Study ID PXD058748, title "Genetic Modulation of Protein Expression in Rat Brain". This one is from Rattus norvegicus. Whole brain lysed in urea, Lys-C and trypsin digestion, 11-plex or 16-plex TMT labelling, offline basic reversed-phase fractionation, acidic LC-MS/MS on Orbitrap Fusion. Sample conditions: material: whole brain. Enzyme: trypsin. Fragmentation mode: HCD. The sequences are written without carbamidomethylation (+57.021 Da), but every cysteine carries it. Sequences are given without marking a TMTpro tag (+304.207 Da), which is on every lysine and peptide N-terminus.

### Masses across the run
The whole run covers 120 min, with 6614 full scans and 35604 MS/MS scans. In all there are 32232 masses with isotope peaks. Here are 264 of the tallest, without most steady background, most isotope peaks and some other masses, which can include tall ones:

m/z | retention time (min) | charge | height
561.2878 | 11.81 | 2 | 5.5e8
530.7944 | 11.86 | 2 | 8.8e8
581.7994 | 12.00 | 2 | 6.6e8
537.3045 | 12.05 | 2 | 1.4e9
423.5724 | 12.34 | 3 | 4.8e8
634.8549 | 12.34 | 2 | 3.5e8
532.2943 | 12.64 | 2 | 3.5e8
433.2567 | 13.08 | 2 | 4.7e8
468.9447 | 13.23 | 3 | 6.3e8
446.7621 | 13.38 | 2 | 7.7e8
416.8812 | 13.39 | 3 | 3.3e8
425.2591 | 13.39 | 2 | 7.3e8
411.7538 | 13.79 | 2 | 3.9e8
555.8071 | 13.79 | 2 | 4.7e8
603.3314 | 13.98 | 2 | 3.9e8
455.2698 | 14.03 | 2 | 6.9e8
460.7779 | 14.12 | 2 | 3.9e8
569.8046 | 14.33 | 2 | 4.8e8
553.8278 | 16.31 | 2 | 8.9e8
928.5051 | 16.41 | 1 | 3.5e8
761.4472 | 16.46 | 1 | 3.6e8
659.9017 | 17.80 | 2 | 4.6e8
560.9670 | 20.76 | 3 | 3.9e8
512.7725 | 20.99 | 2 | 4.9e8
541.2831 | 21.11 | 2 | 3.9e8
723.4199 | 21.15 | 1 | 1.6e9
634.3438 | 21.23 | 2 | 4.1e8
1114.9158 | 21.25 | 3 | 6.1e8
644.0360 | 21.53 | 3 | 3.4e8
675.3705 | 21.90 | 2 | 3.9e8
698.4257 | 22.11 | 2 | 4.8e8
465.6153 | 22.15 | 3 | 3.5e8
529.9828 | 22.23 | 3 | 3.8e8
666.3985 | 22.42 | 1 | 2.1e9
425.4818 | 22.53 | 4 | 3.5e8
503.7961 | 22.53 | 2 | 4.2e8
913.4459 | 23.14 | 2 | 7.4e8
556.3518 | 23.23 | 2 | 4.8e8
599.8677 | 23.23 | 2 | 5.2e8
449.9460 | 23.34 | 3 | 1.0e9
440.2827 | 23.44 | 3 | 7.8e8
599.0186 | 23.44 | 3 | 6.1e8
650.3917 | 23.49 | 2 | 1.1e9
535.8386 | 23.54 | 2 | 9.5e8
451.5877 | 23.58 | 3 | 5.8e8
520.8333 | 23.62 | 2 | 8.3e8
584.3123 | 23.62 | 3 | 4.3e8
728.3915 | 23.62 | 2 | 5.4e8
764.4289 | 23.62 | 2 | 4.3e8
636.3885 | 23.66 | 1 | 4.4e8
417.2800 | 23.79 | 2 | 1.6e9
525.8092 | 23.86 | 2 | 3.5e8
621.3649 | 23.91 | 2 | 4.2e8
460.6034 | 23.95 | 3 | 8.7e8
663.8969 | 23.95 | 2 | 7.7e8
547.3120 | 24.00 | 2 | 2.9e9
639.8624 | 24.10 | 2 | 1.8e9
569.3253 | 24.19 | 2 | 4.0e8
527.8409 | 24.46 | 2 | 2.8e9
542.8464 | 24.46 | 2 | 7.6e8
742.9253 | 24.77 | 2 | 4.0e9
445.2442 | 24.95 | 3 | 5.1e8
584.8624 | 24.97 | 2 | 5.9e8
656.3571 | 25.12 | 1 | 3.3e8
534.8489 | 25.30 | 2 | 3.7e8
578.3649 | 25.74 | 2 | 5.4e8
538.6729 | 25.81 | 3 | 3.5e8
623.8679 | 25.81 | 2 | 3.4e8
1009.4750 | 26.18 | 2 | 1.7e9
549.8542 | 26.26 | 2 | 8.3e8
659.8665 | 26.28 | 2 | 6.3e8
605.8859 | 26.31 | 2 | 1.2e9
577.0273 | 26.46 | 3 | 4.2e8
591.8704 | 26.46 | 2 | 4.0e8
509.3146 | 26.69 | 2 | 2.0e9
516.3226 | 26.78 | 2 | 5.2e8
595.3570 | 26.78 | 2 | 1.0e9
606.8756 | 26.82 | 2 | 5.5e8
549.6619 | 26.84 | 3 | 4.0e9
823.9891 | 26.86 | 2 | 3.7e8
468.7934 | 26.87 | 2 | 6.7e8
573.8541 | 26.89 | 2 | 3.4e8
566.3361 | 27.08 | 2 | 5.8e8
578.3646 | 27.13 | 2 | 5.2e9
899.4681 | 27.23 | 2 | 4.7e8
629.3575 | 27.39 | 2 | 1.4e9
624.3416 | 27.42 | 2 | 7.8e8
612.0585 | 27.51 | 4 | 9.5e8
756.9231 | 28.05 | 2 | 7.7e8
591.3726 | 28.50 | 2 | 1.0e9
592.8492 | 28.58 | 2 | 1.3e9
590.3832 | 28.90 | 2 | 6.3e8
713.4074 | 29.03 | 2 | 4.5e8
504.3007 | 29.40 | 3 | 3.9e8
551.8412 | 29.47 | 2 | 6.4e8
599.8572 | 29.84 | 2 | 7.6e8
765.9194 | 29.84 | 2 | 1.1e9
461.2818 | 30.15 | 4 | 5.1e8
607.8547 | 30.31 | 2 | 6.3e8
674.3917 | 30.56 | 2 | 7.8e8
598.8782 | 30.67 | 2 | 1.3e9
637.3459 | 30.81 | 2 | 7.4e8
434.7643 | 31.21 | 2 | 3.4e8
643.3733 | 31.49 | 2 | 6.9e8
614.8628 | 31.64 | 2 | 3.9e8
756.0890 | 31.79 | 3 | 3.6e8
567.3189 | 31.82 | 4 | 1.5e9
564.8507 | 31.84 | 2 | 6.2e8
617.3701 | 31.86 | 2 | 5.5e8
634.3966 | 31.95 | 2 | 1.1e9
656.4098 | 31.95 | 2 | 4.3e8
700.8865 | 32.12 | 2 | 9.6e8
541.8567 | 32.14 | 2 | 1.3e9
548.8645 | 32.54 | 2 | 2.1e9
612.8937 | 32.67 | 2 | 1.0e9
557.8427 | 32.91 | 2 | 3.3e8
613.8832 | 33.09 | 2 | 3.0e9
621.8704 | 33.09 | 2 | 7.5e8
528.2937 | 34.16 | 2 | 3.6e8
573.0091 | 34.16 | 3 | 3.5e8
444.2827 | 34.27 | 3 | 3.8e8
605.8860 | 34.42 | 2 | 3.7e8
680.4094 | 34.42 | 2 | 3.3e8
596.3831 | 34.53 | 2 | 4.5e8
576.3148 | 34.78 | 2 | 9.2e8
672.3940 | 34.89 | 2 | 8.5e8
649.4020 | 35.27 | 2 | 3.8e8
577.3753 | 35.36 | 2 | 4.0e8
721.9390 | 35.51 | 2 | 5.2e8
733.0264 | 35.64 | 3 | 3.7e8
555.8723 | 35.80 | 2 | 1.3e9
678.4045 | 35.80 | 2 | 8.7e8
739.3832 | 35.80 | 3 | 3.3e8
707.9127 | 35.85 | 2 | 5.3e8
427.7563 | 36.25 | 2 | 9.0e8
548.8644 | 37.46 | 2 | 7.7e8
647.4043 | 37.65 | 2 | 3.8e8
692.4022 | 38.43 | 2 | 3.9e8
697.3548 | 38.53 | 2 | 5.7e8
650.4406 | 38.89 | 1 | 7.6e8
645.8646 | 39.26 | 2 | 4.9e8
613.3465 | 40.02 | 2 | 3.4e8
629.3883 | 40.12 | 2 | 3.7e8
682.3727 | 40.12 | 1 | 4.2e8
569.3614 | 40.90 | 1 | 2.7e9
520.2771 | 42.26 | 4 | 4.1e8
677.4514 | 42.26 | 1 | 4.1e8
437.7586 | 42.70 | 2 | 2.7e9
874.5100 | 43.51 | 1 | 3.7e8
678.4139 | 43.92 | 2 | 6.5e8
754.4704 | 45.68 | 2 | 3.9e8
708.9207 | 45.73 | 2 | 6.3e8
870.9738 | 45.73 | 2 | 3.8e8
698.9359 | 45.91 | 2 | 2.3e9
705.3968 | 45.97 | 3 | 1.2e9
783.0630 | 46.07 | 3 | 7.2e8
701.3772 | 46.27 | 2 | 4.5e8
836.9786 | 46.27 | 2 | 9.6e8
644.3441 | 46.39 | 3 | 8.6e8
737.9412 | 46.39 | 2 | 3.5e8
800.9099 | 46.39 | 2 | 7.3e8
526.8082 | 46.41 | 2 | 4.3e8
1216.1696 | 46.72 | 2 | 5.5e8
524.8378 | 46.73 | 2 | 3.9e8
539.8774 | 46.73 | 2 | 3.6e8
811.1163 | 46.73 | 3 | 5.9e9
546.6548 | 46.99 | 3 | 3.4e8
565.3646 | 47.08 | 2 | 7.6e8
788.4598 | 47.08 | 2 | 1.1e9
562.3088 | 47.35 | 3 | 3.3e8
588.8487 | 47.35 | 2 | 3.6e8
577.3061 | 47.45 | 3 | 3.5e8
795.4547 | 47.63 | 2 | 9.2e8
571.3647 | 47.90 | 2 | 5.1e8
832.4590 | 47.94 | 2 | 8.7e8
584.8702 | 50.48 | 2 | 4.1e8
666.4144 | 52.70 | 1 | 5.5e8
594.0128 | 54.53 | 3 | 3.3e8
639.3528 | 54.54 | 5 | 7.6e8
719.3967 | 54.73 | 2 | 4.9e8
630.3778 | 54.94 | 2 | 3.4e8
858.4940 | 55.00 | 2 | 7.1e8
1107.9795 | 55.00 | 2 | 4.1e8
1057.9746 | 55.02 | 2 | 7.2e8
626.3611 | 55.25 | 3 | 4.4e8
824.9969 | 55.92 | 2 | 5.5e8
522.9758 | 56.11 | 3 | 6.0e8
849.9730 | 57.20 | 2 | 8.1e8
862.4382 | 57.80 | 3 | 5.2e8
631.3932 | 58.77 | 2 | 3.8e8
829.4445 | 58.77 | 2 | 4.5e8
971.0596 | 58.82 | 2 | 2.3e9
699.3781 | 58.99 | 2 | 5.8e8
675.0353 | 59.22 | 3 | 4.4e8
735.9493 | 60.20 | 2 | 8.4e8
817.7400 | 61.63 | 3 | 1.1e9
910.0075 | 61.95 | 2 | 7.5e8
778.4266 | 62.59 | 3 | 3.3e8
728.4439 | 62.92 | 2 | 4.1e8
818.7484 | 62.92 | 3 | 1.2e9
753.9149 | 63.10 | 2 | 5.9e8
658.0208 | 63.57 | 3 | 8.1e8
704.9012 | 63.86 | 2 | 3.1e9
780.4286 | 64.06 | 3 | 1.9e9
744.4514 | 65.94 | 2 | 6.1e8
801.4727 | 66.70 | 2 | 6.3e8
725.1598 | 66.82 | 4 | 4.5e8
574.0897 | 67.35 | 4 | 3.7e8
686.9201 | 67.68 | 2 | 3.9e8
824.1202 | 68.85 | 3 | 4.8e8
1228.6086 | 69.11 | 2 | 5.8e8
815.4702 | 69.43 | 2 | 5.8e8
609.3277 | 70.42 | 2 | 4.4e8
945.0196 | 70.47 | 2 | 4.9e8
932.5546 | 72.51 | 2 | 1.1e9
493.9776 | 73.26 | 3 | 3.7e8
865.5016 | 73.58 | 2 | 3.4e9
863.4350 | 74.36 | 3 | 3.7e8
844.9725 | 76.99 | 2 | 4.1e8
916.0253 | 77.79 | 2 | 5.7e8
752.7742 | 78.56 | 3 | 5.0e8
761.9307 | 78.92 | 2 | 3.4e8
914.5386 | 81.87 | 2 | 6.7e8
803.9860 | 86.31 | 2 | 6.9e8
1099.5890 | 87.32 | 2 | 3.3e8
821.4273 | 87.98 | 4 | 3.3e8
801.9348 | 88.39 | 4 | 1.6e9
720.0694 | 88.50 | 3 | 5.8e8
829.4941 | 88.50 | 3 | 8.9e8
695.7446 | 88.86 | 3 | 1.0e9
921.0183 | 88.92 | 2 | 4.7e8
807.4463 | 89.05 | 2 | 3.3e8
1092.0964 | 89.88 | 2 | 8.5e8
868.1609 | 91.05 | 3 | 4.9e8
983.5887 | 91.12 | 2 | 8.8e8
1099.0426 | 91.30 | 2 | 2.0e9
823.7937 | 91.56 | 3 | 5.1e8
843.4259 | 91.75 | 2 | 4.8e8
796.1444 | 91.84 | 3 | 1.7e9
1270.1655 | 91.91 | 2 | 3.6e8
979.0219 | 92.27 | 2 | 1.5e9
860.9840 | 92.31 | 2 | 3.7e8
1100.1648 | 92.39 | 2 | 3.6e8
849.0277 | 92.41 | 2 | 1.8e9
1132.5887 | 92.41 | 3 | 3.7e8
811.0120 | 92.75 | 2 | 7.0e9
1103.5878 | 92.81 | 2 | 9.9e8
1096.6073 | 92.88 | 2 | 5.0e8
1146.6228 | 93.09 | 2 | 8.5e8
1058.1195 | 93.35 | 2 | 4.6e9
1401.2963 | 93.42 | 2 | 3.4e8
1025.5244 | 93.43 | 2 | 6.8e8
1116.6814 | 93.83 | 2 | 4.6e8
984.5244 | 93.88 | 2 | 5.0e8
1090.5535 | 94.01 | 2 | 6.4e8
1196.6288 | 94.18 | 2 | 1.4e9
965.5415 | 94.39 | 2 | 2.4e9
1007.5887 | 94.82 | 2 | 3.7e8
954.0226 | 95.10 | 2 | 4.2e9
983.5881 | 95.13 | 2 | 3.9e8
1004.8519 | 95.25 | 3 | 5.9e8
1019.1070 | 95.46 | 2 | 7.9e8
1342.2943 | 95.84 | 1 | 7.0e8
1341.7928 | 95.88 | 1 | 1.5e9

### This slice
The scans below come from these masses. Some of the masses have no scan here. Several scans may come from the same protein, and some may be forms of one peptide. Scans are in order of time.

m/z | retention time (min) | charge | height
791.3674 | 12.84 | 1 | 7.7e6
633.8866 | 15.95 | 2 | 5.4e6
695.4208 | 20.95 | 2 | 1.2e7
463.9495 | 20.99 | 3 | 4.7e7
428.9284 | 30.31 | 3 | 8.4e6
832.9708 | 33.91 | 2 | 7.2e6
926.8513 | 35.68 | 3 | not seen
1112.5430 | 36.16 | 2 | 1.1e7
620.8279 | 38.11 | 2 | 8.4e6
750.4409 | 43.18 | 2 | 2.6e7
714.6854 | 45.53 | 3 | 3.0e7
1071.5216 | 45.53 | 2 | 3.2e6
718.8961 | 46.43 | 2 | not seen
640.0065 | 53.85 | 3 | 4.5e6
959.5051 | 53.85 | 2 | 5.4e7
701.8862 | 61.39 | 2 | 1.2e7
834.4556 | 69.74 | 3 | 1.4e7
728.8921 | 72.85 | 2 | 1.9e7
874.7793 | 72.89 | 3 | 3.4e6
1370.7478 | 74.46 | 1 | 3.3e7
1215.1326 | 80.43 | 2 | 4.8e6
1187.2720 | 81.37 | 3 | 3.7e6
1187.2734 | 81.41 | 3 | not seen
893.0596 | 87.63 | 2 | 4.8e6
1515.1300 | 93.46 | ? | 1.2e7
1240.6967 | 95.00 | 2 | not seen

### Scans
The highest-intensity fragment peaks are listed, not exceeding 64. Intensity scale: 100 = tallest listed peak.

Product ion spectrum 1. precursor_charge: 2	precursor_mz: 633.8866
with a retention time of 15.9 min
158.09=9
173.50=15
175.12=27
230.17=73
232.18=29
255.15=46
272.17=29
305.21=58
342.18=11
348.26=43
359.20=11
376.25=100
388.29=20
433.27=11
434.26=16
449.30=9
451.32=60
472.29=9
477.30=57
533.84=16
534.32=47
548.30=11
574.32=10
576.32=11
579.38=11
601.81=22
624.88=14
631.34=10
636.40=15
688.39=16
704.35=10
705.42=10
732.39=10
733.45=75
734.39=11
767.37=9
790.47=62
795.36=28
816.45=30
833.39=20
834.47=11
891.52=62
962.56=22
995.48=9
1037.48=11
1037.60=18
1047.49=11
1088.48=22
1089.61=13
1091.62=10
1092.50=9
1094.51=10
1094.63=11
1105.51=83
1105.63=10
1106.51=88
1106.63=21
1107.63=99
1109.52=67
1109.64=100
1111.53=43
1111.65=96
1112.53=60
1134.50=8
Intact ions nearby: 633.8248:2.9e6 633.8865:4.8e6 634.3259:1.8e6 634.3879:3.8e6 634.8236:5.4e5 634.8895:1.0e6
Matched peaks:
m/z 451.32: y1 +K
m/z 579.38: y2 +Q
m/z 636.40: y3 +G
m/z 733.45: y4 +P
m/z 790.47: y5 +G
m/z 891.52: y6 +T
m/z 376.25: b1 +A
m/z 477.30: b2 +T
m/z 534.32: b3 +G
m/z 688.39: b5 +PG
m/z 816.45: b6 +Q
m/z 348.26: a1
m/z 449.30: a2
m/z 624.88: p-18^2
m/z 305.21: intact tag
Sequences that fit:
1. ATGPGQK, secure, 99%

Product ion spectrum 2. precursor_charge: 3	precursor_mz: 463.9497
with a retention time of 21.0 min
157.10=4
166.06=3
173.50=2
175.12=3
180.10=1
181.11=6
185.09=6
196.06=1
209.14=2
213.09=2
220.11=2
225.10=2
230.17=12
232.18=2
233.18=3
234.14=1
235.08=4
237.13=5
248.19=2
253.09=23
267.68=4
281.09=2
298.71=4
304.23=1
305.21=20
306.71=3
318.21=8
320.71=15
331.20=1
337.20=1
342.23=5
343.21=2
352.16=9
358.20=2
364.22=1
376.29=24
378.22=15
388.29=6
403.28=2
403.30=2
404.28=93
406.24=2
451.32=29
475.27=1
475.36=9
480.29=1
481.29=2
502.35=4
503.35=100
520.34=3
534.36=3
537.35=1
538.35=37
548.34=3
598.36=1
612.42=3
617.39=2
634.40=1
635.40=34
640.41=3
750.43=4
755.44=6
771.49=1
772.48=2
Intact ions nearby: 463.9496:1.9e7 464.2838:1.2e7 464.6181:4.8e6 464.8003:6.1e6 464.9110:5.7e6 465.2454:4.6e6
Matched peaks:
m/z 451.32: y1 +K
m/z 538.35: y2 +S
m/z 635.40: y3 +P
m/z 318.21: y3^2
m/z 750.43: y4 +D
m/z 404.28: b1 +V
m/z 503.35: b2 +V
m/z 640.41: b3 +H
m/z 320.71: b3^2
m/z 755.44: b4 +D
m/z 378.22: b4^2
m/z 520.34: y2-18
m/z 617.39: y3-18
m/z 376.29: a1
m/z 475.36: a2
m/z 612.42: a3
m/z 157.10: PS-28 internal
m/z 185.09: PS internal
m/z 209.14: VH-28 internal
m/z 213.09: DP internal
m/z 225.10: HD-28 internal
m/z 237.13: VH internal
m/z 253.09: HD internal
m/z 352.16: VHD internal
m/z 305.21: intact tag
Sequences that fit:
1. VVHDPSK, secure, 99%

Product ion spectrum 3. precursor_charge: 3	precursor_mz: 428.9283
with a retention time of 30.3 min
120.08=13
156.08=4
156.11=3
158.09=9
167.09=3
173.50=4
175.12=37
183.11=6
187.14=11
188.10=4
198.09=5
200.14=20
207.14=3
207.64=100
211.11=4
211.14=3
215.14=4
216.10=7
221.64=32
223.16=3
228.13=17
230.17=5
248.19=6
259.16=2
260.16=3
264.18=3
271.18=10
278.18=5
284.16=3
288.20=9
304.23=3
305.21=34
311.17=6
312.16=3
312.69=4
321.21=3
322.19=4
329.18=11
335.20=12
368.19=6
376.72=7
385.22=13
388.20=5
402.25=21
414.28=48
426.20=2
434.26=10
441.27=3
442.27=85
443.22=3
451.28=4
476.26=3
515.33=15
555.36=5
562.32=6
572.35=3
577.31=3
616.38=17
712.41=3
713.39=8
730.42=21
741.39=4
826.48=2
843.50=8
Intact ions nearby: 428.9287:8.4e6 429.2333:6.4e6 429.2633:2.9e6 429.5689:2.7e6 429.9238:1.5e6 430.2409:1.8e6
Matched peaks:
m/z 175.12: y1 +R
m/z 288.20: y2 +I
m/z 402.25: y3 +N
m/z 515.33: y4 +I
m/z 616.38: y5 +T
m/z 730.42: y6 +N
m/z 843.50: y7 +L
m/z 442.27: b1 +H
m/z 221.64: b1^2
m/z 555.36: b2 +L
m/z 278.18: b2^2
m/z 335.20: b3^2 +N
m/z 158.09: y1-17
m/z 271.18: y2-17
m/z 385.22: y3-17
m/z 712.41: y6-18
m/z 713.39: y6-17
m/z 826.48: y7-17
m/z 376.72: b4-18^2
m/z 414.28: a1
m/z 187.14: TI-28 internal
m/z 188.10: NT-28 internal
m/z 198.09: NT-18 internal
m/z 200.14: LN-28 internal
m/z 215.14: TI internal
m/z 216.10: NT internal
m/z 228.13: LN internal
m/z 311.17: LNT-18 internal
m/z 329.18: LNT internal
m/z 443.22: NTIN internal
m/z 305.21: intact tag
Sequences that fit:
1. HLNTINIR, secure, 99%

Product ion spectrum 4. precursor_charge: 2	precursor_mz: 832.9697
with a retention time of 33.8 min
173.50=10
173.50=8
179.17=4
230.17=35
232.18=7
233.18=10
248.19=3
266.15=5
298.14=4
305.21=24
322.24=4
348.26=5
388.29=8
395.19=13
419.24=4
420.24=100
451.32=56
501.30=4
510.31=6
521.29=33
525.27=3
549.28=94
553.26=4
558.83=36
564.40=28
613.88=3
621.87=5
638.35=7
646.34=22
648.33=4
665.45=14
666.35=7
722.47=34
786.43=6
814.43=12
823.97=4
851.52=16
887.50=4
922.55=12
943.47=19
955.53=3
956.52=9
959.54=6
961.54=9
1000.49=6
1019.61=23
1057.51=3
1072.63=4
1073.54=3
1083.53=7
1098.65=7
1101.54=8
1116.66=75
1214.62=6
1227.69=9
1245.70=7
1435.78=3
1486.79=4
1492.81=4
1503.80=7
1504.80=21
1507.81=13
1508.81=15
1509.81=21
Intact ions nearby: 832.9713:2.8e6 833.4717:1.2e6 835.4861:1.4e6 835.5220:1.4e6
Matched peaks:
m/z 451.32: y1 +K
m/z 564.40: y2 +L
m/z 665.45: y3 +T
m/z 722.47: y4 +G
m/z 851.52: y5 +E
m/z 922.55: y6 +A
m/z 1019.61: y7 +P
m/z 510.31: y7^2
m/z 1116.66: y8 +P
m/z 558.83: y8^2
m/z 1245.70: y9 +E
m/z 420.24: b1 +D
m/z 549.28: b2 +E
m/z 646.34: b3 +P
m/z 814.43: b5 +PA
m/z 943.47: b6 +E
m/z 1000.49: b7 +G
m/z 1101.54: b8 +T
m/z 1214.62: b9 +L
m/z 501.30: y7-18^2
m/z 1098.65: y8-18
m/z 1227.69: y9-18
m/z 1083.53: b8-18
m/z 521.29: a2
m/z 786.43: a5
m/z 1073.54: a8
m/z 823.97: p-18^2
m/z 266.15: PPA internal
m/z 298.14: PAE internal
m/z 395.19: EPPA internal
m/z 553.26: PPAEGT internal
m/z 305.21: intact tag
Sequences that fit:
1. DEPPAEGTLK, secure, 99%

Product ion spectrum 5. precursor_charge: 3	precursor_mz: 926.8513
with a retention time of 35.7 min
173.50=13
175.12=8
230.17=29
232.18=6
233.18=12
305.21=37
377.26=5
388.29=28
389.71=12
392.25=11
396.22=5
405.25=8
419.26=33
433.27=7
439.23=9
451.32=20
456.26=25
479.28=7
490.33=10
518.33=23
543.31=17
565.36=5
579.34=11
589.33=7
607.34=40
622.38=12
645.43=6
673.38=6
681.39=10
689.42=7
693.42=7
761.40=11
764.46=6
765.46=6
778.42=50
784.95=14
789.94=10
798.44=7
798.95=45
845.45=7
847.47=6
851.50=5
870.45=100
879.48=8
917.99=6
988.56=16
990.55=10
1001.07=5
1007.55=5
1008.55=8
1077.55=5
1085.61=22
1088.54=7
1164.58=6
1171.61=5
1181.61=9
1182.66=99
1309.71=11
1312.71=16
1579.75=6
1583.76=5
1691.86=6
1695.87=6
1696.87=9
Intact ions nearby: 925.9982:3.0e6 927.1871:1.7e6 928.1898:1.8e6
Matched peaks:
m/z 175.12: y1 +R
m/z 456.26: y4 +PPS
m/z 778.42: y7 +PPQ
m/z 389.71: y7^2
m/z 988.56: y9 +PL
m/z 1085.61: y10 +P
m/z 543.31: y10^2
m/z 1182.66: y11 +P
m/z 851.50: y13^2 +SK
m/z 392.25: b1 +S
m/z 479.28: b2 +S
m/z 607.34: b3 +Q
m/z 1077.55: b8
m/z 1164.58: b9 +S
m/z 798.95: b10^2 +K
m/z 847.47: b11^2 +P
m/z 1001.07: b14^2 +PPL
m/z 439.23: y4-17
m/z 761.40: y7-17
m/z 589.33: b3-18
m/z 789.94: b10-18^2
m/z 579.34: a3
m/z 405.25: PPPL internal
m/z 305.21: intact tag
Sequences that fit:
1. SSQPGTSQSKPPPLPPQPPSR, secure, 99%

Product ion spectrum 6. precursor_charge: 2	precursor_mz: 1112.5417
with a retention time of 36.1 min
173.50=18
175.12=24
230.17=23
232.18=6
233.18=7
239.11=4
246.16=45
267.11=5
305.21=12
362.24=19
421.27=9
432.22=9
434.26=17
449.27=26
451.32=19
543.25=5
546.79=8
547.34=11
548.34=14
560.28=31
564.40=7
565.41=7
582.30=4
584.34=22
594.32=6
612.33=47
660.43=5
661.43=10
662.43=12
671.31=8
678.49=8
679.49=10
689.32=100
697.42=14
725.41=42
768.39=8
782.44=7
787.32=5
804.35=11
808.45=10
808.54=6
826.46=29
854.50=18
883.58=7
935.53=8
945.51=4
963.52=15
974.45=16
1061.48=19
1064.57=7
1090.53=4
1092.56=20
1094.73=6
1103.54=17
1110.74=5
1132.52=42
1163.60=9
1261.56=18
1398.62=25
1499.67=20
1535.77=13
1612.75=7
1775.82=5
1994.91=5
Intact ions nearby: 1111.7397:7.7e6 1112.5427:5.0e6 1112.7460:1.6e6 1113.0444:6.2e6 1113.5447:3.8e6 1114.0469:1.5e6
Matched peaks:
m/z 175.12: y1 +R
m/z 246.16: y2 +A
m/z 432.22: y4 +GE
m/z 560.28: y5 +Q
m/z 689.32: y6 +E
m/z 804.35: y7 +D
m/z 974.45: y9 +GL
m/z 1061.48: y10 +S
m/z 1132.52: y11 +A
m/z 1261.56: y12 +E
m/z 1398.62: y13 +H
m/z 1499.67: y14 +T
m/z 1612.75: y15 +L
m/z 1775.82: y16 +Y
m/z 362.24: b1 +G
m/z 449.27: b2 +S
m/z 612.33: b3 +Y
m/z 725.41: b4 +L
m/z 826.46: b5 +T
m/z 963.52: b6 +H
m/z 1092.56: b7 +E
m/z 1163.60: b8 +A
m/z 1535.77: b12
m/z 768.39: b12^2
m/z 543.25: y5-17
m/z 671.31: y6-18
m/z 787.32: y7-17
m/z 594.32: b3-18
m/z 808.45: b5-18
m/z 945.51: b6-18
m/z 421.27: a2
m/z 584.34: a3
m/z 697.42: a4
m/z 935.53: a6
m/z 1064.57: a7
m/z 1103.54: p-18^2
m/z 239.11: TH internal
m/z 267.11: HE internal
m/z 305.21: intact tag
Sequences that fit:
1. GSYLTHEASGLDEQGEAR, secure, 99%

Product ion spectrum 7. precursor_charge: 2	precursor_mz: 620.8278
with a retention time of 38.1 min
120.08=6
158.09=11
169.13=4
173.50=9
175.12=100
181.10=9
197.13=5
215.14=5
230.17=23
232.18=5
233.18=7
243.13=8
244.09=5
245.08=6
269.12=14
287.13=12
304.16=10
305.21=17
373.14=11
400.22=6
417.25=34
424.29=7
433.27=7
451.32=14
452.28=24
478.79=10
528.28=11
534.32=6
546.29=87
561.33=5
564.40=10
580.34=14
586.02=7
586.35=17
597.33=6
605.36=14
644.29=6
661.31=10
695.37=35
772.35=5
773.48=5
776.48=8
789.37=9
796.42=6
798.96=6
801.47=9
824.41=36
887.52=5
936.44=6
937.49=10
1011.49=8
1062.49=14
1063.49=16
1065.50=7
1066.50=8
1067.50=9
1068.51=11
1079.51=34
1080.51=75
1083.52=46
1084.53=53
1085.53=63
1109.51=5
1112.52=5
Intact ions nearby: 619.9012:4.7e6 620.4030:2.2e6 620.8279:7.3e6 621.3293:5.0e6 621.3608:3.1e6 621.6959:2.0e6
Matched peaks:
m/z 175.12: y1 +R
m/z 304.16: y2 +E
m/z 417.25: y3 +L
m/z 546.29: y4 +E
m/z 661.31: y5 +D
m/z 789.37: y6 +Q
m/z 452.28: b1 +F
m/z 580.34: b2 +Q
m/z 695.37: b3 +D
m/z 824.41: b4 +E
m/z 937.49: b5 +L
m/z 158.09: y1-17
m/z 287.13: y2-17
m/z 400.22: y3-17
m/z 528.28: y4-18
m/z 644.29: y5-17
m/z 772.35: y6-17
m/z 424.29: a1
m/z 796.42: a4
m/z 215.14: EL-28 internal
m/z 243.13: EL internal
m/z 244.09: QD internal
m/z 245.08: DE internal
m/z 373.14: QDE internal
m/z 120.08: imm. F
m/z 305.21: intact tag
Sequences that fit:
1. FQDELER, secure, 99%

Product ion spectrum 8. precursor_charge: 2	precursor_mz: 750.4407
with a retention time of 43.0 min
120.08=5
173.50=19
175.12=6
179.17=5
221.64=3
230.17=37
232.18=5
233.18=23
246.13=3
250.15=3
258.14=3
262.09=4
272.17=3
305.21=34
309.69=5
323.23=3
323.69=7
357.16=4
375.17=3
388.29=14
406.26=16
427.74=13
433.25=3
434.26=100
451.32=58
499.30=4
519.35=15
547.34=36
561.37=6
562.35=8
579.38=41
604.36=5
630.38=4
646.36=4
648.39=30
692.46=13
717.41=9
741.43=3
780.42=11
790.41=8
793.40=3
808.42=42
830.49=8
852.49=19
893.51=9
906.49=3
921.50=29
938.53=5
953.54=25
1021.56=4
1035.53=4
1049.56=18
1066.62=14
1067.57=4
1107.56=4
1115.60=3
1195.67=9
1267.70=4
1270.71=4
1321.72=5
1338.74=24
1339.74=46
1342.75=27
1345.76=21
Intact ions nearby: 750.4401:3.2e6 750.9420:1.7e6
Matched peaks:
m/z 451.32: y1 +K
m/z 579.38: y2 +Q
m/z 692.46: y3 +I
m/z 852.49: y4 +C
m/z 953.54: y5 +T
m/z 1066.62: y6 +I
m/z 434.26: b1 +E
m/z 547.34: b2 +I
m/z 648.39: b3 +T
m/z 808.42: b4 +C
m/z 921.50: b5 +I
m/z 1049.56: b6 +Q
m/z 561.37: y2-18
m/z 562.35: y2-17
m/z 630.38: b3-18
m/z 790.41: b4-18
m/z 406.26: a1
m/z 519.35: a2
m/z 780.42: a4
m/z 893.51: a5
m/z 1021.56: a6
m/z 741.43: p-18^2
m/z 262.09: TC internal
m/z 357.16: ITC-18 internal
m/z 375.17: ITC internal
m/z 305.21: intact tag
Sequences that fit:
1. EITCIQK, secure, 99%

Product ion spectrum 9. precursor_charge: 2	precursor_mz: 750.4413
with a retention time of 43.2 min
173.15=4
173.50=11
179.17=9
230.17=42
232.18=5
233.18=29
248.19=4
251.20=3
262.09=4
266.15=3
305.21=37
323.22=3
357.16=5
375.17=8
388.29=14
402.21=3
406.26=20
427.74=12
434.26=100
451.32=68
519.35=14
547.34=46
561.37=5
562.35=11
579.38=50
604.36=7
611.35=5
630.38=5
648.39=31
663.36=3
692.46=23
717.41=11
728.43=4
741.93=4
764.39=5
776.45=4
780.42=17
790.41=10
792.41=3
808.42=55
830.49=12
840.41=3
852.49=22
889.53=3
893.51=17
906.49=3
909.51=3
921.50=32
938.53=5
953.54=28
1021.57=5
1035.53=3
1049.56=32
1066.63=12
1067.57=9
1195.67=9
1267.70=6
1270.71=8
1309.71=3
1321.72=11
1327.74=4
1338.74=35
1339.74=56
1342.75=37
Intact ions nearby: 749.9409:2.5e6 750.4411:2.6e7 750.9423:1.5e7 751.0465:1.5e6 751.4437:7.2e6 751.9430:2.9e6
The same precursor as scan 8 and at about the same time. Recurring here: scan 8's b5, b6, y1, y2, y3, y4, y5 and y6.
Matched peaks:
m/z 451.32: y1 +K
m/z 579.38: y2 +Q
m/z 692.46: y3 +I
m/z 852.49: y4 +C
m/z 953.54: y5 +T
m/z 1066.63: y6 +I
m/z 434.26: b1 +E
m/z 547.34: b2 +I
m/z 648.39: b3 +T
m/z 808.42: b4 +C
m/z 921.50: b5 +I
m/z 1049.56: b6 +Q
m/z 561.37: y2-18
m/z 562.35: y2-17
m/z 630.38: b3-18
m/z 790.41: b4-18
m/z 406.26: a1
m/z 519.35: a2
m/z 780.42: a4
m/z 893.51: a5
m/z 1021.57: a6
m/z 741.93: p-17^2
m/z 262.09: TC internal
m/z 357.16: ITC-18 internal
m/z 375.17: ITC internal
m/z 305.21: intact tag
Sequences that fit:
1. EITCIQK, secure, 99%

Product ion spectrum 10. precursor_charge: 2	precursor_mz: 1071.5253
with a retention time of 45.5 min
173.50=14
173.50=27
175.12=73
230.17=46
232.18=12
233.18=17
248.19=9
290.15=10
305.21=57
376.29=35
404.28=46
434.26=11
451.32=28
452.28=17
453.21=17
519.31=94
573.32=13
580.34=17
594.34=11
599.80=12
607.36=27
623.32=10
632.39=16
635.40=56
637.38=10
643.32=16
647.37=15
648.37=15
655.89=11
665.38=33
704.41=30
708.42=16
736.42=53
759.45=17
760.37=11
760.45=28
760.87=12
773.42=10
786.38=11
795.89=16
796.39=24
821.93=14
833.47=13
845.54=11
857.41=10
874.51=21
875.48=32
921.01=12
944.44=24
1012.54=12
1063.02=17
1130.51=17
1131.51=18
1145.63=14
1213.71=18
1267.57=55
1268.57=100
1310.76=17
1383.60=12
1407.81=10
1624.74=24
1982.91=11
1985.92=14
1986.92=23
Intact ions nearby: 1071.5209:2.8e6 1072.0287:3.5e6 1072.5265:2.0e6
Matched peaks:
m/z 175.12: y1 +R
m/z 290.15: y2 +D
m/z 453.21: y3 +Y
m/z 623.32: y5 +AV
m/z 786.38: y6 +Y
m/z 857.41: y7 +A
m/z 944.44: y8 +S
m/z 1130.51: y10 +GE
m/z 1267.57: y11 +H
m/z 404.28: b1 +V
m/z 519.31: b2 +D
m/z 632.39: b3 +L
m/z 760.45: b4 +Q
m/z 875.48: b5 +D
m/z 1012.54: b6 +H
m/z 599.80: b8^2 +GE
m/z 643.32: b9^2 +S
m/z 760.37: b11^2 +AY
m/z 795.89: b12^2 +A
m/z 376.29: a1
m/z 305.21: intact tag
m/z 760.87: b11^2 iso1
m/z 796.39: b12^2 iso1
m/z 1131.51: y10 iso1
Sequences that fit:
1. VDLQDHGESAYAVYDR, secure, 99%

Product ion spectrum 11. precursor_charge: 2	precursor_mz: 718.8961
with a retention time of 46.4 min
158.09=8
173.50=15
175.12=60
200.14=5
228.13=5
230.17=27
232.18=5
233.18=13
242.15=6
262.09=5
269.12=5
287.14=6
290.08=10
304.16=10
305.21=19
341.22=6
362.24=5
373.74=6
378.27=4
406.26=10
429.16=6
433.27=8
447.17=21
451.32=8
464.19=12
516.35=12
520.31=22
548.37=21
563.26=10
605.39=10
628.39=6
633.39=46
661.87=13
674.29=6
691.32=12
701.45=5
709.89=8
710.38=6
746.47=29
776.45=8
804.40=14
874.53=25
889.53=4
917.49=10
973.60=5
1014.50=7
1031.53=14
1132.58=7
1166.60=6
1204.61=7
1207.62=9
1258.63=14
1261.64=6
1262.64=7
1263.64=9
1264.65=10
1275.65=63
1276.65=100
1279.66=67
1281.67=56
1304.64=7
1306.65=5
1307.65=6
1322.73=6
Matched peaks:
m/z 175.12: y1 +R
m/z 304.16: y2 +E
m/z 464.19: y3 +C
m/z 563.26: y4 +V
m/z 691.32: y5 +Q
m/z 804.40: y6 +L
m/z 917.49: y7 +L
m/z 1031.53: y8 +N
m/z 406.26: b1 +T
m/z 520.31: b2 +N
m/z 633.39: b3 +L
m/z 746.47: b4 +L
m/z 874.53: b5 +Q
m/z 973.60: b6 +V
m/z 158.09: y1-17
m/z 287.14: y2-17
m/z 447.17: y3-17
m/z 674.29: y5-17
m/z 1014.50: y8-17
m/z 378.27: a1
m/z 605.39: a3
m/z 709.89: p-18^2
m/z 710.38: p-17^2
m/z 341.22: NLL internal
m/z 305.21: intact tag
Sequences that fit:
1. TNLLQVCER, secure, 99%

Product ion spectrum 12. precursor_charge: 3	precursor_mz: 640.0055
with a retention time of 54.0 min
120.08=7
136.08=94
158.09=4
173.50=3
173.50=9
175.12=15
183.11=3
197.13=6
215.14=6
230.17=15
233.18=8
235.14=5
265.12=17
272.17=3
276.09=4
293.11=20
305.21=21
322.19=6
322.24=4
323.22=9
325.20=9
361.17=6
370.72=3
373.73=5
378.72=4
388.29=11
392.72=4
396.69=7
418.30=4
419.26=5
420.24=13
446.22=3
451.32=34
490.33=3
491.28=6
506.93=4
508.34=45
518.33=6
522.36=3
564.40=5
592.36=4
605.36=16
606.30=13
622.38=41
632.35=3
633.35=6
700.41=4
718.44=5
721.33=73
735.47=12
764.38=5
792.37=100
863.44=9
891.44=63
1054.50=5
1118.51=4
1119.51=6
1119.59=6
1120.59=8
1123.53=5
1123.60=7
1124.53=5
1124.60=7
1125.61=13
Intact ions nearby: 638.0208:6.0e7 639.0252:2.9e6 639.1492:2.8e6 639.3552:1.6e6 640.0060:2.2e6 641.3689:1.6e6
Matched peaks:
m/z 451.32: y1 +K
m/z 508.34: y2 +G
m/z 622.38: y3 +N
m/z 735.47: y4 +L
m/z 420.24: b1 +D
m/z 491.28: b2 +A
m/z 606.30: b3 +D
m/z 721.33: b4 +D
m/z 792.37: b5 +A
m/z 891.44: b6 +V
m/z 1054.50: b7 +Y
m/z 490.33: y2-18
m/z 605.36: y3-17
m/z 718.44: y4-17
m/z 764.38: a5
m/z 863.44: a6
m/z 265.12: YE-28 internal
m/z 293.11: YE internal
m/z 136.08: imm. Y
m/z 305.21: intact tag
Sequences that fit:
1. DADDAVYELNGK, secure, 99%

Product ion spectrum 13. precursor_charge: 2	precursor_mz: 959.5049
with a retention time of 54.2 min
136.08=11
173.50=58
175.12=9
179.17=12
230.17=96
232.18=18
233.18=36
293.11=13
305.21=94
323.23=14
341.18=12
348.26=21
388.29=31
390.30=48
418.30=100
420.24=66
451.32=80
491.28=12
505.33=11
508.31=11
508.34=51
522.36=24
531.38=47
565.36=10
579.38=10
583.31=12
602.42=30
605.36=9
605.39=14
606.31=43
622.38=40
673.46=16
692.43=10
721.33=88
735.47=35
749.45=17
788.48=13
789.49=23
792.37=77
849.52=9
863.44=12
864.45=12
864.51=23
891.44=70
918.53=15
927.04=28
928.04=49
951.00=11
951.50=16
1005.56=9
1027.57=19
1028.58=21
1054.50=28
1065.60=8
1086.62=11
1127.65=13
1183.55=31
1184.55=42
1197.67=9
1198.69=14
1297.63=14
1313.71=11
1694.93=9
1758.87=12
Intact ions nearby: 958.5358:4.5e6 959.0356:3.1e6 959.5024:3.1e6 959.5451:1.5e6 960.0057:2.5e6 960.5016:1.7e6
Same neutral mass as scan 12, in a different charge state and at about the same time. Recurring here: scan 12's b4, b5, b6, b7, y1, y2, y3 and y4.
Matched peaks:
m/z 451.32: y1 +K
m/z 508.34: y2 +G
m/z 622.38: y3 +N
m/z 735.47: y4 +L
m/z 864.51: y5 +E
m/z 1027.57: y6 +Y
m/z 1197.67: y8 +AV
m/z 420.24: b1 +D
m/z 491.28: b2 +A
m/z 606.31: b3 +D
m/z 721.33: b4 +D
m/z 792.37: b5 +A
m/z 891.44: b6 +V
m/z 1054.50: b7 +Y
m/z 1183.55: b8 +E
m/z 605.36: y3-17
m/z 863.44: a6
m/z 951.00: p-17^2
m/z 136.08: imm. Y
m/z 305.21: intact tag
m/z 864.45: a6 iso1
m/z 951.50: p-17^2 iso1
m/z 1028.58: y6 iso1
m/z 1184.55: b8 iso1
Sequences that fit:
1. DADDAVYELNGK, secure, 99%

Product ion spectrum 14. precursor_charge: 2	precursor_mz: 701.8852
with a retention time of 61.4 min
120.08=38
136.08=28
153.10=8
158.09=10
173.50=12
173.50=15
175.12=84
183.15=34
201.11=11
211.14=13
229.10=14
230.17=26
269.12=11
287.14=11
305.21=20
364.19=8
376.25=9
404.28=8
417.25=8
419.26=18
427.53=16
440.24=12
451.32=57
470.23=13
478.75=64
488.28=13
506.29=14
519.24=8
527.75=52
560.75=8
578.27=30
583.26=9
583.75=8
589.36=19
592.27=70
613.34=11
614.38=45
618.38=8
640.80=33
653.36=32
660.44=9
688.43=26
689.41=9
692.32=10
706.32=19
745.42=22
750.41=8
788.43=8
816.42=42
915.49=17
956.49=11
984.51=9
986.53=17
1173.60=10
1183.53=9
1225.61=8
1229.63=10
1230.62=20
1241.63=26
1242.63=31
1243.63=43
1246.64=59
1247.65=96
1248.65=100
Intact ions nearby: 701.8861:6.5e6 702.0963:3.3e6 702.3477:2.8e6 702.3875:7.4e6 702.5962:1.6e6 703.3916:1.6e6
Matched peaks:
m/z 175.12: y1 +R
m/z 417.25: y3 +LE
m/z 488.28: y4 +A
m/z 750.41: y6 +YV
m/z 984.51: y8 +SF
m/z 419.26: b1 +N
m/z 506.29: b2 +S
m/z 653.36: b3 +F
m/z 816.42: b4 +Y
m/z 915.49: b5 +V
m/z 986.53: b6 +A
m/z 158.09: y1-17
m/z 287.14: y2-17
m/z 440.24: y7-18^2
m/z 788.43: a4
m/z 120.08: imm. F
m/z 136.08: imm. Y
m/z 305.21: intact tag
Sequences that fit:
1. NSFYVALER, secure, 99%

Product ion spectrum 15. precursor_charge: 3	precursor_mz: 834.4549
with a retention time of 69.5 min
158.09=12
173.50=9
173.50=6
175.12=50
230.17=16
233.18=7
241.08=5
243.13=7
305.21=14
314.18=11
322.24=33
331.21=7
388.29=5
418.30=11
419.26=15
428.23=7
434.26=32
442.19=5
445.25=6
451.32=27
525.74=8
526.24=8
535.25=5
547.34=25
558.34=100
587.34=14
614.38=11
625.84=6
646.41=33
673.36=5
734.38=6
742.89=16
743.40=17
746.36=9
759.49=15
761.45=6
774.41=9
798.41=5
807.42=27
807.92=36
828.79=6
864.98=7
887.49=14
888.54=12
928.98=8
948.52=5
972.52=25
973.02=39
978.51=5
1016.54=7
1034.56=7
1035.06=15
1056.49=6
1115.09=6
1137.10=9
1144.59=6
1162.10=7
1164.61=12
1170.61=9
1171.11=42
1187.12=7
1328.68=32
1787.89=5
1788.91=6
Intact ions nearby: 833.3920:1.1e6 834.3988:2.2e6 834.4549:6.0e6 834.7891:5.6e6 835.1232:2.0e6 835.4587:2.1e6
Matched peaks:
m/z 175.12: y1 +R
m/z 331.21: y3 +GV
m/z 445.25: y4 +N
m/z 558.34: y5 +L
m/z 673.36: y6 +D
m/z 774.41: y7 +T
m/z 887.49: y8 +L
m/z 1016.54: y9 +E
m/z 1144.59: y10 +Q
m/z 1328.68: y12 +PS
m/z 742.89: y13^2 +R
m/z 807.42: y14^2 +E
m/z 1034.56: y18^2
m/z 434.26: b1 +E
m/z 547.34: b2 +I
m/z 646.41: b3 +V
m/z 759.49: b4 +I
m/z 888.54: b5 +E
m/z 587.34: b7^2 +ER
m/z 972.52: b14^2
m/z 158.09: y1-17
m/z 314.18: y3-17
m/z 428.23: y4-17
m/z 734.38: y13-17^2
m/z 798.41: y14-18^2
m/z 828.79: p-17^3
m/z 243.13: IE internal
m/z 442.19: PSQE internal
m/z 305.21: intact tag
m/z 743.40: y13^2 iso1
m/z 807.92: y14^2 iso1
m/z 973.02: b14^2 iso1
m/z 1035.06: y18^2 iso1
Sequences that fit:
1. EIVIEERPSQELTDLNGVR, secure, 99%

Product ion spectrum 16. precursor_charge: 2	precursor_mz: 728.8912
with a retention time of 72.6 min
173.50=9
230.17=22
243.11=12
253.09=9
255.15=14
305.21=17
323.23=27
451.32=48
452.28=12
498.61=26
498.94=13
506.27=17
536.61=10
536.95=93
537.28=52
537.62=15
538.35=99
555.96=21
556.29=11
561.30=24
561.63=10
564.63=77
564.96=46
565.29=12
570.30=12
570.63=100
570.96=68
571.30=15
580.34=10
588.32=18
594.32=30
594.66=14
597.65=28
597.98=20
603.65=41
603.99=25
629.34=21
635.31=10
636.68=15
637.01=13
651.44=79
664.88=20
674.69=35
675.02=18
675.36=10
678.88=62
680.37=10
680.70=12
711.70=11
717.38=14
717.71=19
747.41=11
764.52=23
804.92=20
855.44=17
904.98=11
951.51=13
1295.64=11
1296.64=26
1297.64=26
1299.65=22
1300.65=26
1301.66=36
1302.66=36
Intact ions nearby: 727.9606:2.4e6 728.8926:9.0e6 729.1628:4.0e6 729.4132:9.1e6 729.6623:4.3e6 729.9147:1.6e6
Matched peaks:
m/z 506.27: y4
m/z 635.31: y5 +E
m/z 452.28: b1 +F
m/z 580.34: b2 +Q
m/z 951.51: b5 +LEE
m/z 255.15: y2-17
m/z 305.21: intact tag
Sequences that fit:
1. FQLEEFSPR, probable, 90%

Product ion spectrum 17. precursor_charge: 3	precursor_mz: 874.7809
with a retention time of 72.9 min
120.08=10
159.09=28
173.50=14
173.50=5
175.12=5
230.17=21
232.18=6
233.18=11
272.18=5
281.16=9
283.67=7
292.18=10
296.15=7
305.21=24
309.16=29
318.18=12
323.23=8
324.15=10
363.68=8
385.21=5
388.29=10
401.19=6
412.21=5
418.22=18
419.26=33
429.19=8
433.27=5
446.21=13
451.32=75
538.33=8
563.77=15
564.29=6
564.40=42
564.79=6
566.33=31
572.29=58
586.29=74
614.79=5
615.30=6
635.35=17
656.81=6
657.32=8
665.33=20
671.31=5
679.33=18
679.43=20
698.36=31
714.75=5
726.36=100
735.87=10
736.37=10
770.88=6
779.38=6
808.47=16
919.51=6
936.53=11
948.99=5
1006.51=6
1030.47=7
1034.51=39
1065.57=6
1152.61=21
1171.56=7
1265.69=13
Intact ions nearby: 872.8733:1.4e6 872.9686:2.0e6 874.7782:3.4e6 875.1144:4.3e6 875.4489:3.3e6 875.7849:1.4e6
Matched peaks:
m/z 451.32: y1 +K
m/z 564.40: y2 +I
m/z 679.43: y3 +D
m/z 808.47: y4 +E
m/z 936.53: y5 +Q
m/z 1065.57: y6 +E
m/z 1152.61: y7 +S
m/z 1265.69: y8 +L
m/z 948.99: y13^2
m/z 419.26: b1 +N
m/z 566.33: b2 +F
m/z 726.36: b3 +C
m/z 1034.51: b6 +PPN
m/z 1171.56: b7 +H
m/z 586.29: b7^2
m/z 679.33: b8^2 +W
m/z 735.87: b9^2 +L
m/z 779.38: b10^2 +S
m/z 919.51: y5-17
m/z 538.33: a2
m/z 698.36: a3
m/z 1006.51: a6
m/z 296.15: HW-28 internal
m/z 309.16: PPN internal
m/z 324.15: HW internal
m/z 446.21: PPNH internal
m/z 120.08: imm. F
m/z 159.09: imm. W
m/z 305.21: intact tag
m/z 736.37: b9^2 iso1
Sequences that fit:
1. NFCPPNHWLSEQEDIK, secure, 99%

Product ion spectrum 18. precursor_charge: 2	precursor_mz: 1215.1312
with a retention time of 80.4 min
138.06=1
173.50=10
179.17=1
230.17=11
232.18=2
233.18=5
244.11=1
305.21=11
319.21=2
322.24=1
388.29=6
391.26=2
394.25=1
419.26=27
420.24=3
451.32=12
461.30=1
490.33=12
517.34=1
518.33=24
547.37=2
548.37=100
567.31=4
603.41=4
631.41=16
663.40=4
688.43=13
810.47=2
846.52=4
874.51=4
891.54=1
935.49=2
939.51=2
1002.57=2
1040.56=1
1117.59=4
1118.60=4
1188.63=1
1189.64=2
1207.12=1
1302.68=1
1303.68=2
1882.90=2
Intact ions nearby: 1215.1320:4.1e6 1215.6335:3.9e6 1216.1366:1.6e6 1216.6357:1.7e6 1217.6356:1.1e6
Matched peaks:
m/z 451.32: y1 +K
m/z 548.37: y2 +P
m/z 663.40: y3 +D
m/z 810.47: y4 +F
m/z 939.51: y5 +E
m/z 1040.56: y6 +T
m/z 419.26: b1 +N
m/z 518.33: b2 +V
m/z 631.41: b3 +L
m/z 688.43: b4 +G
m/z 874.51: b5 +W
m/z 1002.57: b6 +Q
m/z 1117.59: b7 +D
m/z 1188.63: b8 +A
m/z 1302.68: b9 +N
m/z 391.26: a1
m/z 490.33: a2
m/z 603.41: a3
m/z 846.52: a5
m/z 244.11: GW internal
m/z 305.21: intact tag
m/z 1118.60: b7 iso1
m/z 1189.64: b8 iso1
Sequences that fit:
1. NVLGWQDANSTEFDPK, secure, 99%

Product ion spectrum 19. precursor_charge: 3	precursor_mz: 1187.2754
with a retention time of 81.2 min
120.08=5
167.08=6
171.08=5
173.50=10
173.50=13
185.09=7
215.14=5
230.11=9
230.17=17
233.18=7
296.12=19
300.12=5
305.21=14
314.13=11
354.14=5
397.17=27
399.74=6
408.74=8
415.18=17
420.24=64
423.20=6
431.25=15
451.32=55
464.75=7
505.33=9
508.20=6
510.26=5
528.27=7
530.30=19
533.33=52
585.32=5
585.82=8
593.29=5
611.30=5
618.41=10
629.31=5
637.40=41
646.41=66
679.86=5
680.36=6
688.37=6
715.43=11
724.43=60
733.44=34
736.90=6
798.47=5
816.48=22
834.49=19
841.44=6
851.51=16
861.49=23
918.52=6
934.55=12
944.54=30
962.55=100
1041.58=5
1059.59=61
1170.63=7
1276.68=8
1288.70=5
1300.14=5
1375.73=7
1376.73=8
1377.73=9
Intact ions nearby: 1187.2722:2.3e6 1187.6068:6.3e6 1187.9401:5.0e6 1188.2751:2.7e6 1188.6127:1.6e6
Matched peaks:
m/z 451.32: y1 +K
m/z 637.40: y2 +W
m/z 724.43: y3 +S
m/z 861.49: y4 +H
m/z 431.25: y4^2
m/z 530.30: y6^2 +PT
m/z 1288.70: y8 +TQ
m/z 1375.73: y9 +S
m/z 688.37: y9^2
m/z 420.24: b1 +D
m/z 533.33: b2 +L
m/z 646.41: b3 +L
m/z 733.44: b4 +S
m/z 834.49: b5 +T
m/z 962.55: b6 +Q
m/z 1376.73: b10
m/z 1170.63: y7-17
m/z 585.32: y7-18^2
m/z 585.82: y7-17^2
m/z 679.86: y9-17^2
m/z 715.43: b4-18
m/z 816.48: b5-18
m/z 944.54: b6-18
m/z 1041.58: b7-18
m/z 505.33: a2
m/z 618.41: a3
m/z 934.55: a6
m/z 167.08: PS-18 internal
m/z 185.09: PS internal
m/z 215.14: TL internal
m/z 230.11: TQ internal
m/z 296.12: PSE-18 internal
m/z 314.13: PSE internal
m/z 415.18: PSET internal
m/z 423.20: PTHS internal
m/z 528.27: PSETL internal
m/z 629.31: PSETLT internal
m/z 120.08: imm. F
m/z 305.21: intact tag
m/z 680.36: y9-17^2 iso1
m/z 1377.73: b10 iso1
Sequences that fit:
1. DLLSTQPSETLTSSDSFASTQPTHSWK, secure, 99%

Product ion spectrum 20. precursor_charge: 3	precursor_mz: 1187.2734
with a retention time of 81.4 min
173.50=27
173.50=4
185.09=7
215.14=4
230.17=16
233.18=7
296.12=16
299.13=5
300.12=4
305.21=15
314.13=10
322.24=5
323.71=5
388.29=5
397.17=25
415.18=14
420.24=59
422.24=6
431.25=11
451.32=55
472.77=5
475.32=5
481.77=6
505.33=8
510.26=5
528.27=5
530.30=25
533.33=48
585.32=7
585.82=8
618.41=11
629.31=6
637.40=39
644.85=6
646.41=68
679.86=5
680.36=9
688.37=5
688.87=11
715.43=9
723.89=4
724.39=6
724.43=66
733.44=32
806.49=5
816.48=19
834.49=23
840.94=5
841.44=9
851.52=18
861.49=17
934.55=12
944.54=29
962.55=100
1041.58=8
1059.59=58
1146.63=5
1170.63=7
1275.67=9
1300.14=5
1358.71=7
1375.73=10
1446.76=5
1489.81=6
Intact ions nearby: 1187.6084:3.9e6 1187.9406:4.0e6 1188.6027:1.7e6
Same precursor as scan 19 and at about the same time. The peaks in common include scan 19's y1, y2, y3, y4, y4^2, y6^2, y9 and y9^2.
Matched peaks:
m/z 451.32: y1 +K
m/z 637.40: y2 +W
m/z 724.43: y3 +S
m/z 861.49: y4 +H
m/z 431.25: y4^2
m/z 481.77: y5^2 +T
m/z 530.30: y6^2 +P
m/z 644.85: y8^2 +TQ
m/z 1375.73: y9 +S
m/z 688.37: y9^2
m/z 1446.76: y10 +A
m/z 723.89: y10^2
m/z 840.94: y12^2 +SF
m/z 420.24: b1 +D
m/z 533.33: b2 +L
m/z 646.41: b3 +L
m/z 733.44: b4 +S
m/z 834.49: b5 +T
m/z 962.55: b6 +Q
m/z 1146.63: b8 +PS
m/z 1275.67: b9 +E
m/z 1489.81: b11 +TL
m/z 422.24: y4-18^2
m/z 472.77: y5-18^2
m/z 1170.63: y7-17
m/z 585.32: y7-18^2
m/z 585.82: y7-17^2
m/z 679.86: y9-17^2
m/z 715.43: b4-18
m/z 816.48: b5-18
m/z 944.54: b6-18
m/z 1358.71: b10-18
m/z 505.33: a2
m/z 618.41: a3
m/z 806.49: a5
m/z 934.55: a6
m/z 185.09: PS internal
m/z 215.14: TL internal
m/z 296.12: PSE-18 internal
m/z 314.13: PSE internal
m/z 415.18: PSET internal
m/z 528.27: PSETL internal
m/z 629.31: PSETLT internal
m/z 305.21: intact tag
m/z 724.39: y10^2 iso1
m/z 841.44: y12^2 iso1
Sequences that fit:
1. DLLSTQPSETLTSSDSFASTQPTHSWK, secure, 99%

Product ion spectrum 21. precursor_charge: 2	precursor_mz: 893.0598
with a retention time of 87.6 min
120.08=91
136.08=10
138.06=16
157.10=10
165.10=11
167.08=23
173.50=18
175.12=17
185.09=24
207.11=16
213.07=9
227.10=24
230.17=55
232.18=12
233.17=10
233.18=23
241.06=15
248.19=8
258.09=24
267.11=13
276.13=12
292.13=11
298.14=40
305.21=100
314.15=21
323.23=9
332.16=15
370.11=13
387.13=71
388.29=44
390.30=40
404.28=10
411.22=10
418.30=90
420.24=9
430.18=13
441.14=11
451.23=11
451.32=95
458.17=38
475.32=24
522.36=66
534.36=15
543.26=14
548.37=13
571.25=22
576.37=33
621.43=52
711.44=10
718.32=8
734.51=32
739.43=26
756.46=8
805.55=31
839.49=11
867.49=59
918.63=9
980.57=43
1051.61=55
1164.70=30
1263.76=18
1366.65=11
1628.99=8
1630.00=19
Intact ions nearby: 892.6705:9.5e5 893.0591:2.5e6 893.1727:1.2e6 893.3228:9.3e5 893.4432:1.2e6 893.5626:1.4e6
Matched peaks:
m/z 451.32: y1 +K
m/z 522.36: y2 +A
m/z 621.43: y3 +V
m/z 734.51: y4 +I
m/z 805.55: y5 +A
m/z 918.63: y6 +L
m/z 418.30: b1 +I
m/z 475.32: b2 +G
m/z 576.37: b3 +T
m/z 739.43: b4 +Y
m/z 867.49: b5 +Q
m/z 980.57: b6 +L
m/z 1051.61: b7 +A
m/z 1164.70: b8 +I
m/z 1263.76: b9 +V
m/z 390.30: a1
m/z 548.37: a3
m/z 711.44: a4
m/z 839.49: a5
m/z 292.13: YQ internal
m/z 136.08: imm. Y
m/z 305.21: intact tag
Sequences that fit:
1. IGTYQLAIVAK, secure, 99%

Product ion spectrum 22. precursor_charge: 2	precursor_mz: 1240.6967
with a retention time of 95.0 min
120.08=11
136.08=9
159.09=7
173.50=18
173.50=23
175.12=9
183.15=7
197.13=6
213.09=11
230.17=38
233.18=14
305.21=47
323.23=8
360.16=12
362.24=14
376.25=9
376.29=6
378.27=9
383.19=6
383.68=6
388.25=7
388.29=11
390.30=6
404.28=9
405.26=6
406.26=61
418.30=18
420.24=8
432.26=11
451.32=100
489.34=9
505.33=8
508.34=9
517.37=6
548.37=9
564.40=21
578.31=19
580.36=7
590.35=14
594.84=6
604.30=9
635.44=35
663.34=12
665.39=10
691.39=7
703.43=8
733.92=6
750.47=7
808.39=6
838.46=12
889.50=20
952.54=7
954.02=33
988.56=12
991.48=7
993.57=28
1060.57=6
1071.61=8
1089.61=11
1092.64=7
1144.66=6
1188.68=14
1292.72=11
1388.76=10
Matched peaks:
m/z 451.32: y1 +K
m/z 564.40: y2 +L
m/z 635.44: y3 +A
m/z 750.47: y4 +D
m/z 993.57: y6 +GW
m/z 1092.64: y7 +V
m/z 1292.72: y9 +AE
m/z 406.26: b1 +T
m/z 590.35: b3 +PS
m/z 703.43: b4 +L
m/z 889.50: b6 +GE
m/z 988.56: b7 +V
m/z 1089.61: b8 +T
m/z 1188.68: b9 +V
m/z 1388.76: b11 +AE
m/z 1071.61: b8-18
m/z 378.27: a1
m/z 159.09: imm. W
m/z 305.21: intact tag
Sequences that fit:
1. TPSLGEVTVAEVGWDALK, secure, 99%

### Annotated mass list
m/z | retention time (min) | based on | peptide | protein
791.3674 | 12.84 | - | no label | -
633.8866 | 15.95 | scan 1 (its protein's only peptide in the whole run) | ATGPGQK | Rpl14 (rests on one peptide)
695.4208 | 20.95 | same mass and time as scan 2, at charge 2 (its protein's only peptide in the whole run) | VVHDPSK | Oxa1l (rests on one peptide)
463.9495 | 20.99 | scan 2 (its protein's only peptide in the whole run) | VVHDPSK | Oxa1l (rests on one peptide)
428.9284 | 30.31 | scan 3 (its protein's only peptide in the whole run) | HLNTINIR | Washc4 (rests on one peptide)
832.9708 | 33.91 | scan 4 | DEPPAEGTLK | Ppp5c
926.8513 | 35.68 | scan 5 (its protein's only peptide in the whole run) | SSQPGTSQSKPPPLPPQPPSR | Asap2 (rests on one peptide)
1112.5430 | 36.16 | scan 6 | GSYLTHEASGLDEQGEAR | Cadm4
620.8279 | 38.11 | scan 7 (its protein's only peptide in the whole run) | FQDELER | Itgam (rests on one peptide)
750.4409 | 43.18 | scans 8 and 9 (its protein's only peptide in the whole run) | EITCIQK | Thsd7a (rests on one peptide)
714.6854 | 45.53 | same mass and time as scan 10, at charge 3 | VDLQDHGESAYAVYDR | Tnc
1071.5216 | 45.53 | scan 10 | VDLQDHGESAYAVYDR | Tnc
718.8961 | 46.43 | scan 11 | TNLLQVCER | Vcl
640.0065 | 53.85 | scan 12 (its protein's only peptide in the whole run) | DADDAVYELNGK | Srsf4 (rests on one peptide)
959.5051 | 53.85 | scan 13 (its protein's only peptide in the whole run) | DADDAVYELNGK | Srsf4 (rests on one peptide)
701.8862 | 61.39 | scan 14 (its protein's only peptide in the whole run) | NSFYVALER | Rabif (rests on one peptide)
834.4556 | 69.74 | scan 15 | EIVIEERPSQELTDLNGVR | Mri1
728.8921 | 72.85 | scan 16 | FQLEEFSPR | Cadm4
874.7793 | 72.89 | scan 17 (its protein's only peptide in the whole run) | NFCPPNHWLSEQEDIK | Ube3c (rests on one peptide)
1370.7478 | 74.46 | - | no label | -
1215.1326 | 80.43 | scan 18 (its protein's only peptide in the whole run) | NVLGWQDANSTEFDPK | Ctps1 (rests on one peptide)
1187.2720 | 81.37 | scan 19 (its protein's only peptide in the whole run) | DLLSTQPSETLTSSDSFASTQPTHSWK | Smndc1 (rests on one peptide)
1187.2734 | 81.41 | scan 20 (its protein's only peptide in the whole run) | DLLSTQPSETLTSSDSFASTQPTHSWK | Smndc1 (rests on one peptide)
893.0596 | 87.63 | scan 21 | IGTYQLAIVAK | Mri1
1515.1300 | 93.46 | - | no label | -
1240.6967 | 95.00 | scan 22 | TPSLGEVTVAEVGWDALK | Tnc

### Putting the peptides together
- Scans 6 and 16: 2 peptides of Cell adhesion molecule 4 (Cadm4, Q1WIM1). These scans cover residues 77-85 and 353-370 of its 388 residues.
- Scans 10 and 22: 2 peptides of Tenascin (Tnc, A0A8I6ARC1). These scans cover residues 1165-1182 and 2075-2090 of its 2202 residues.
- Scans 15 and 21: 2 peptides of Methylthioribose-1-phosphate isomerase (Mri1, Q5HZE4). These scans cover residues 260-270 and 294-312 of its 369 residues.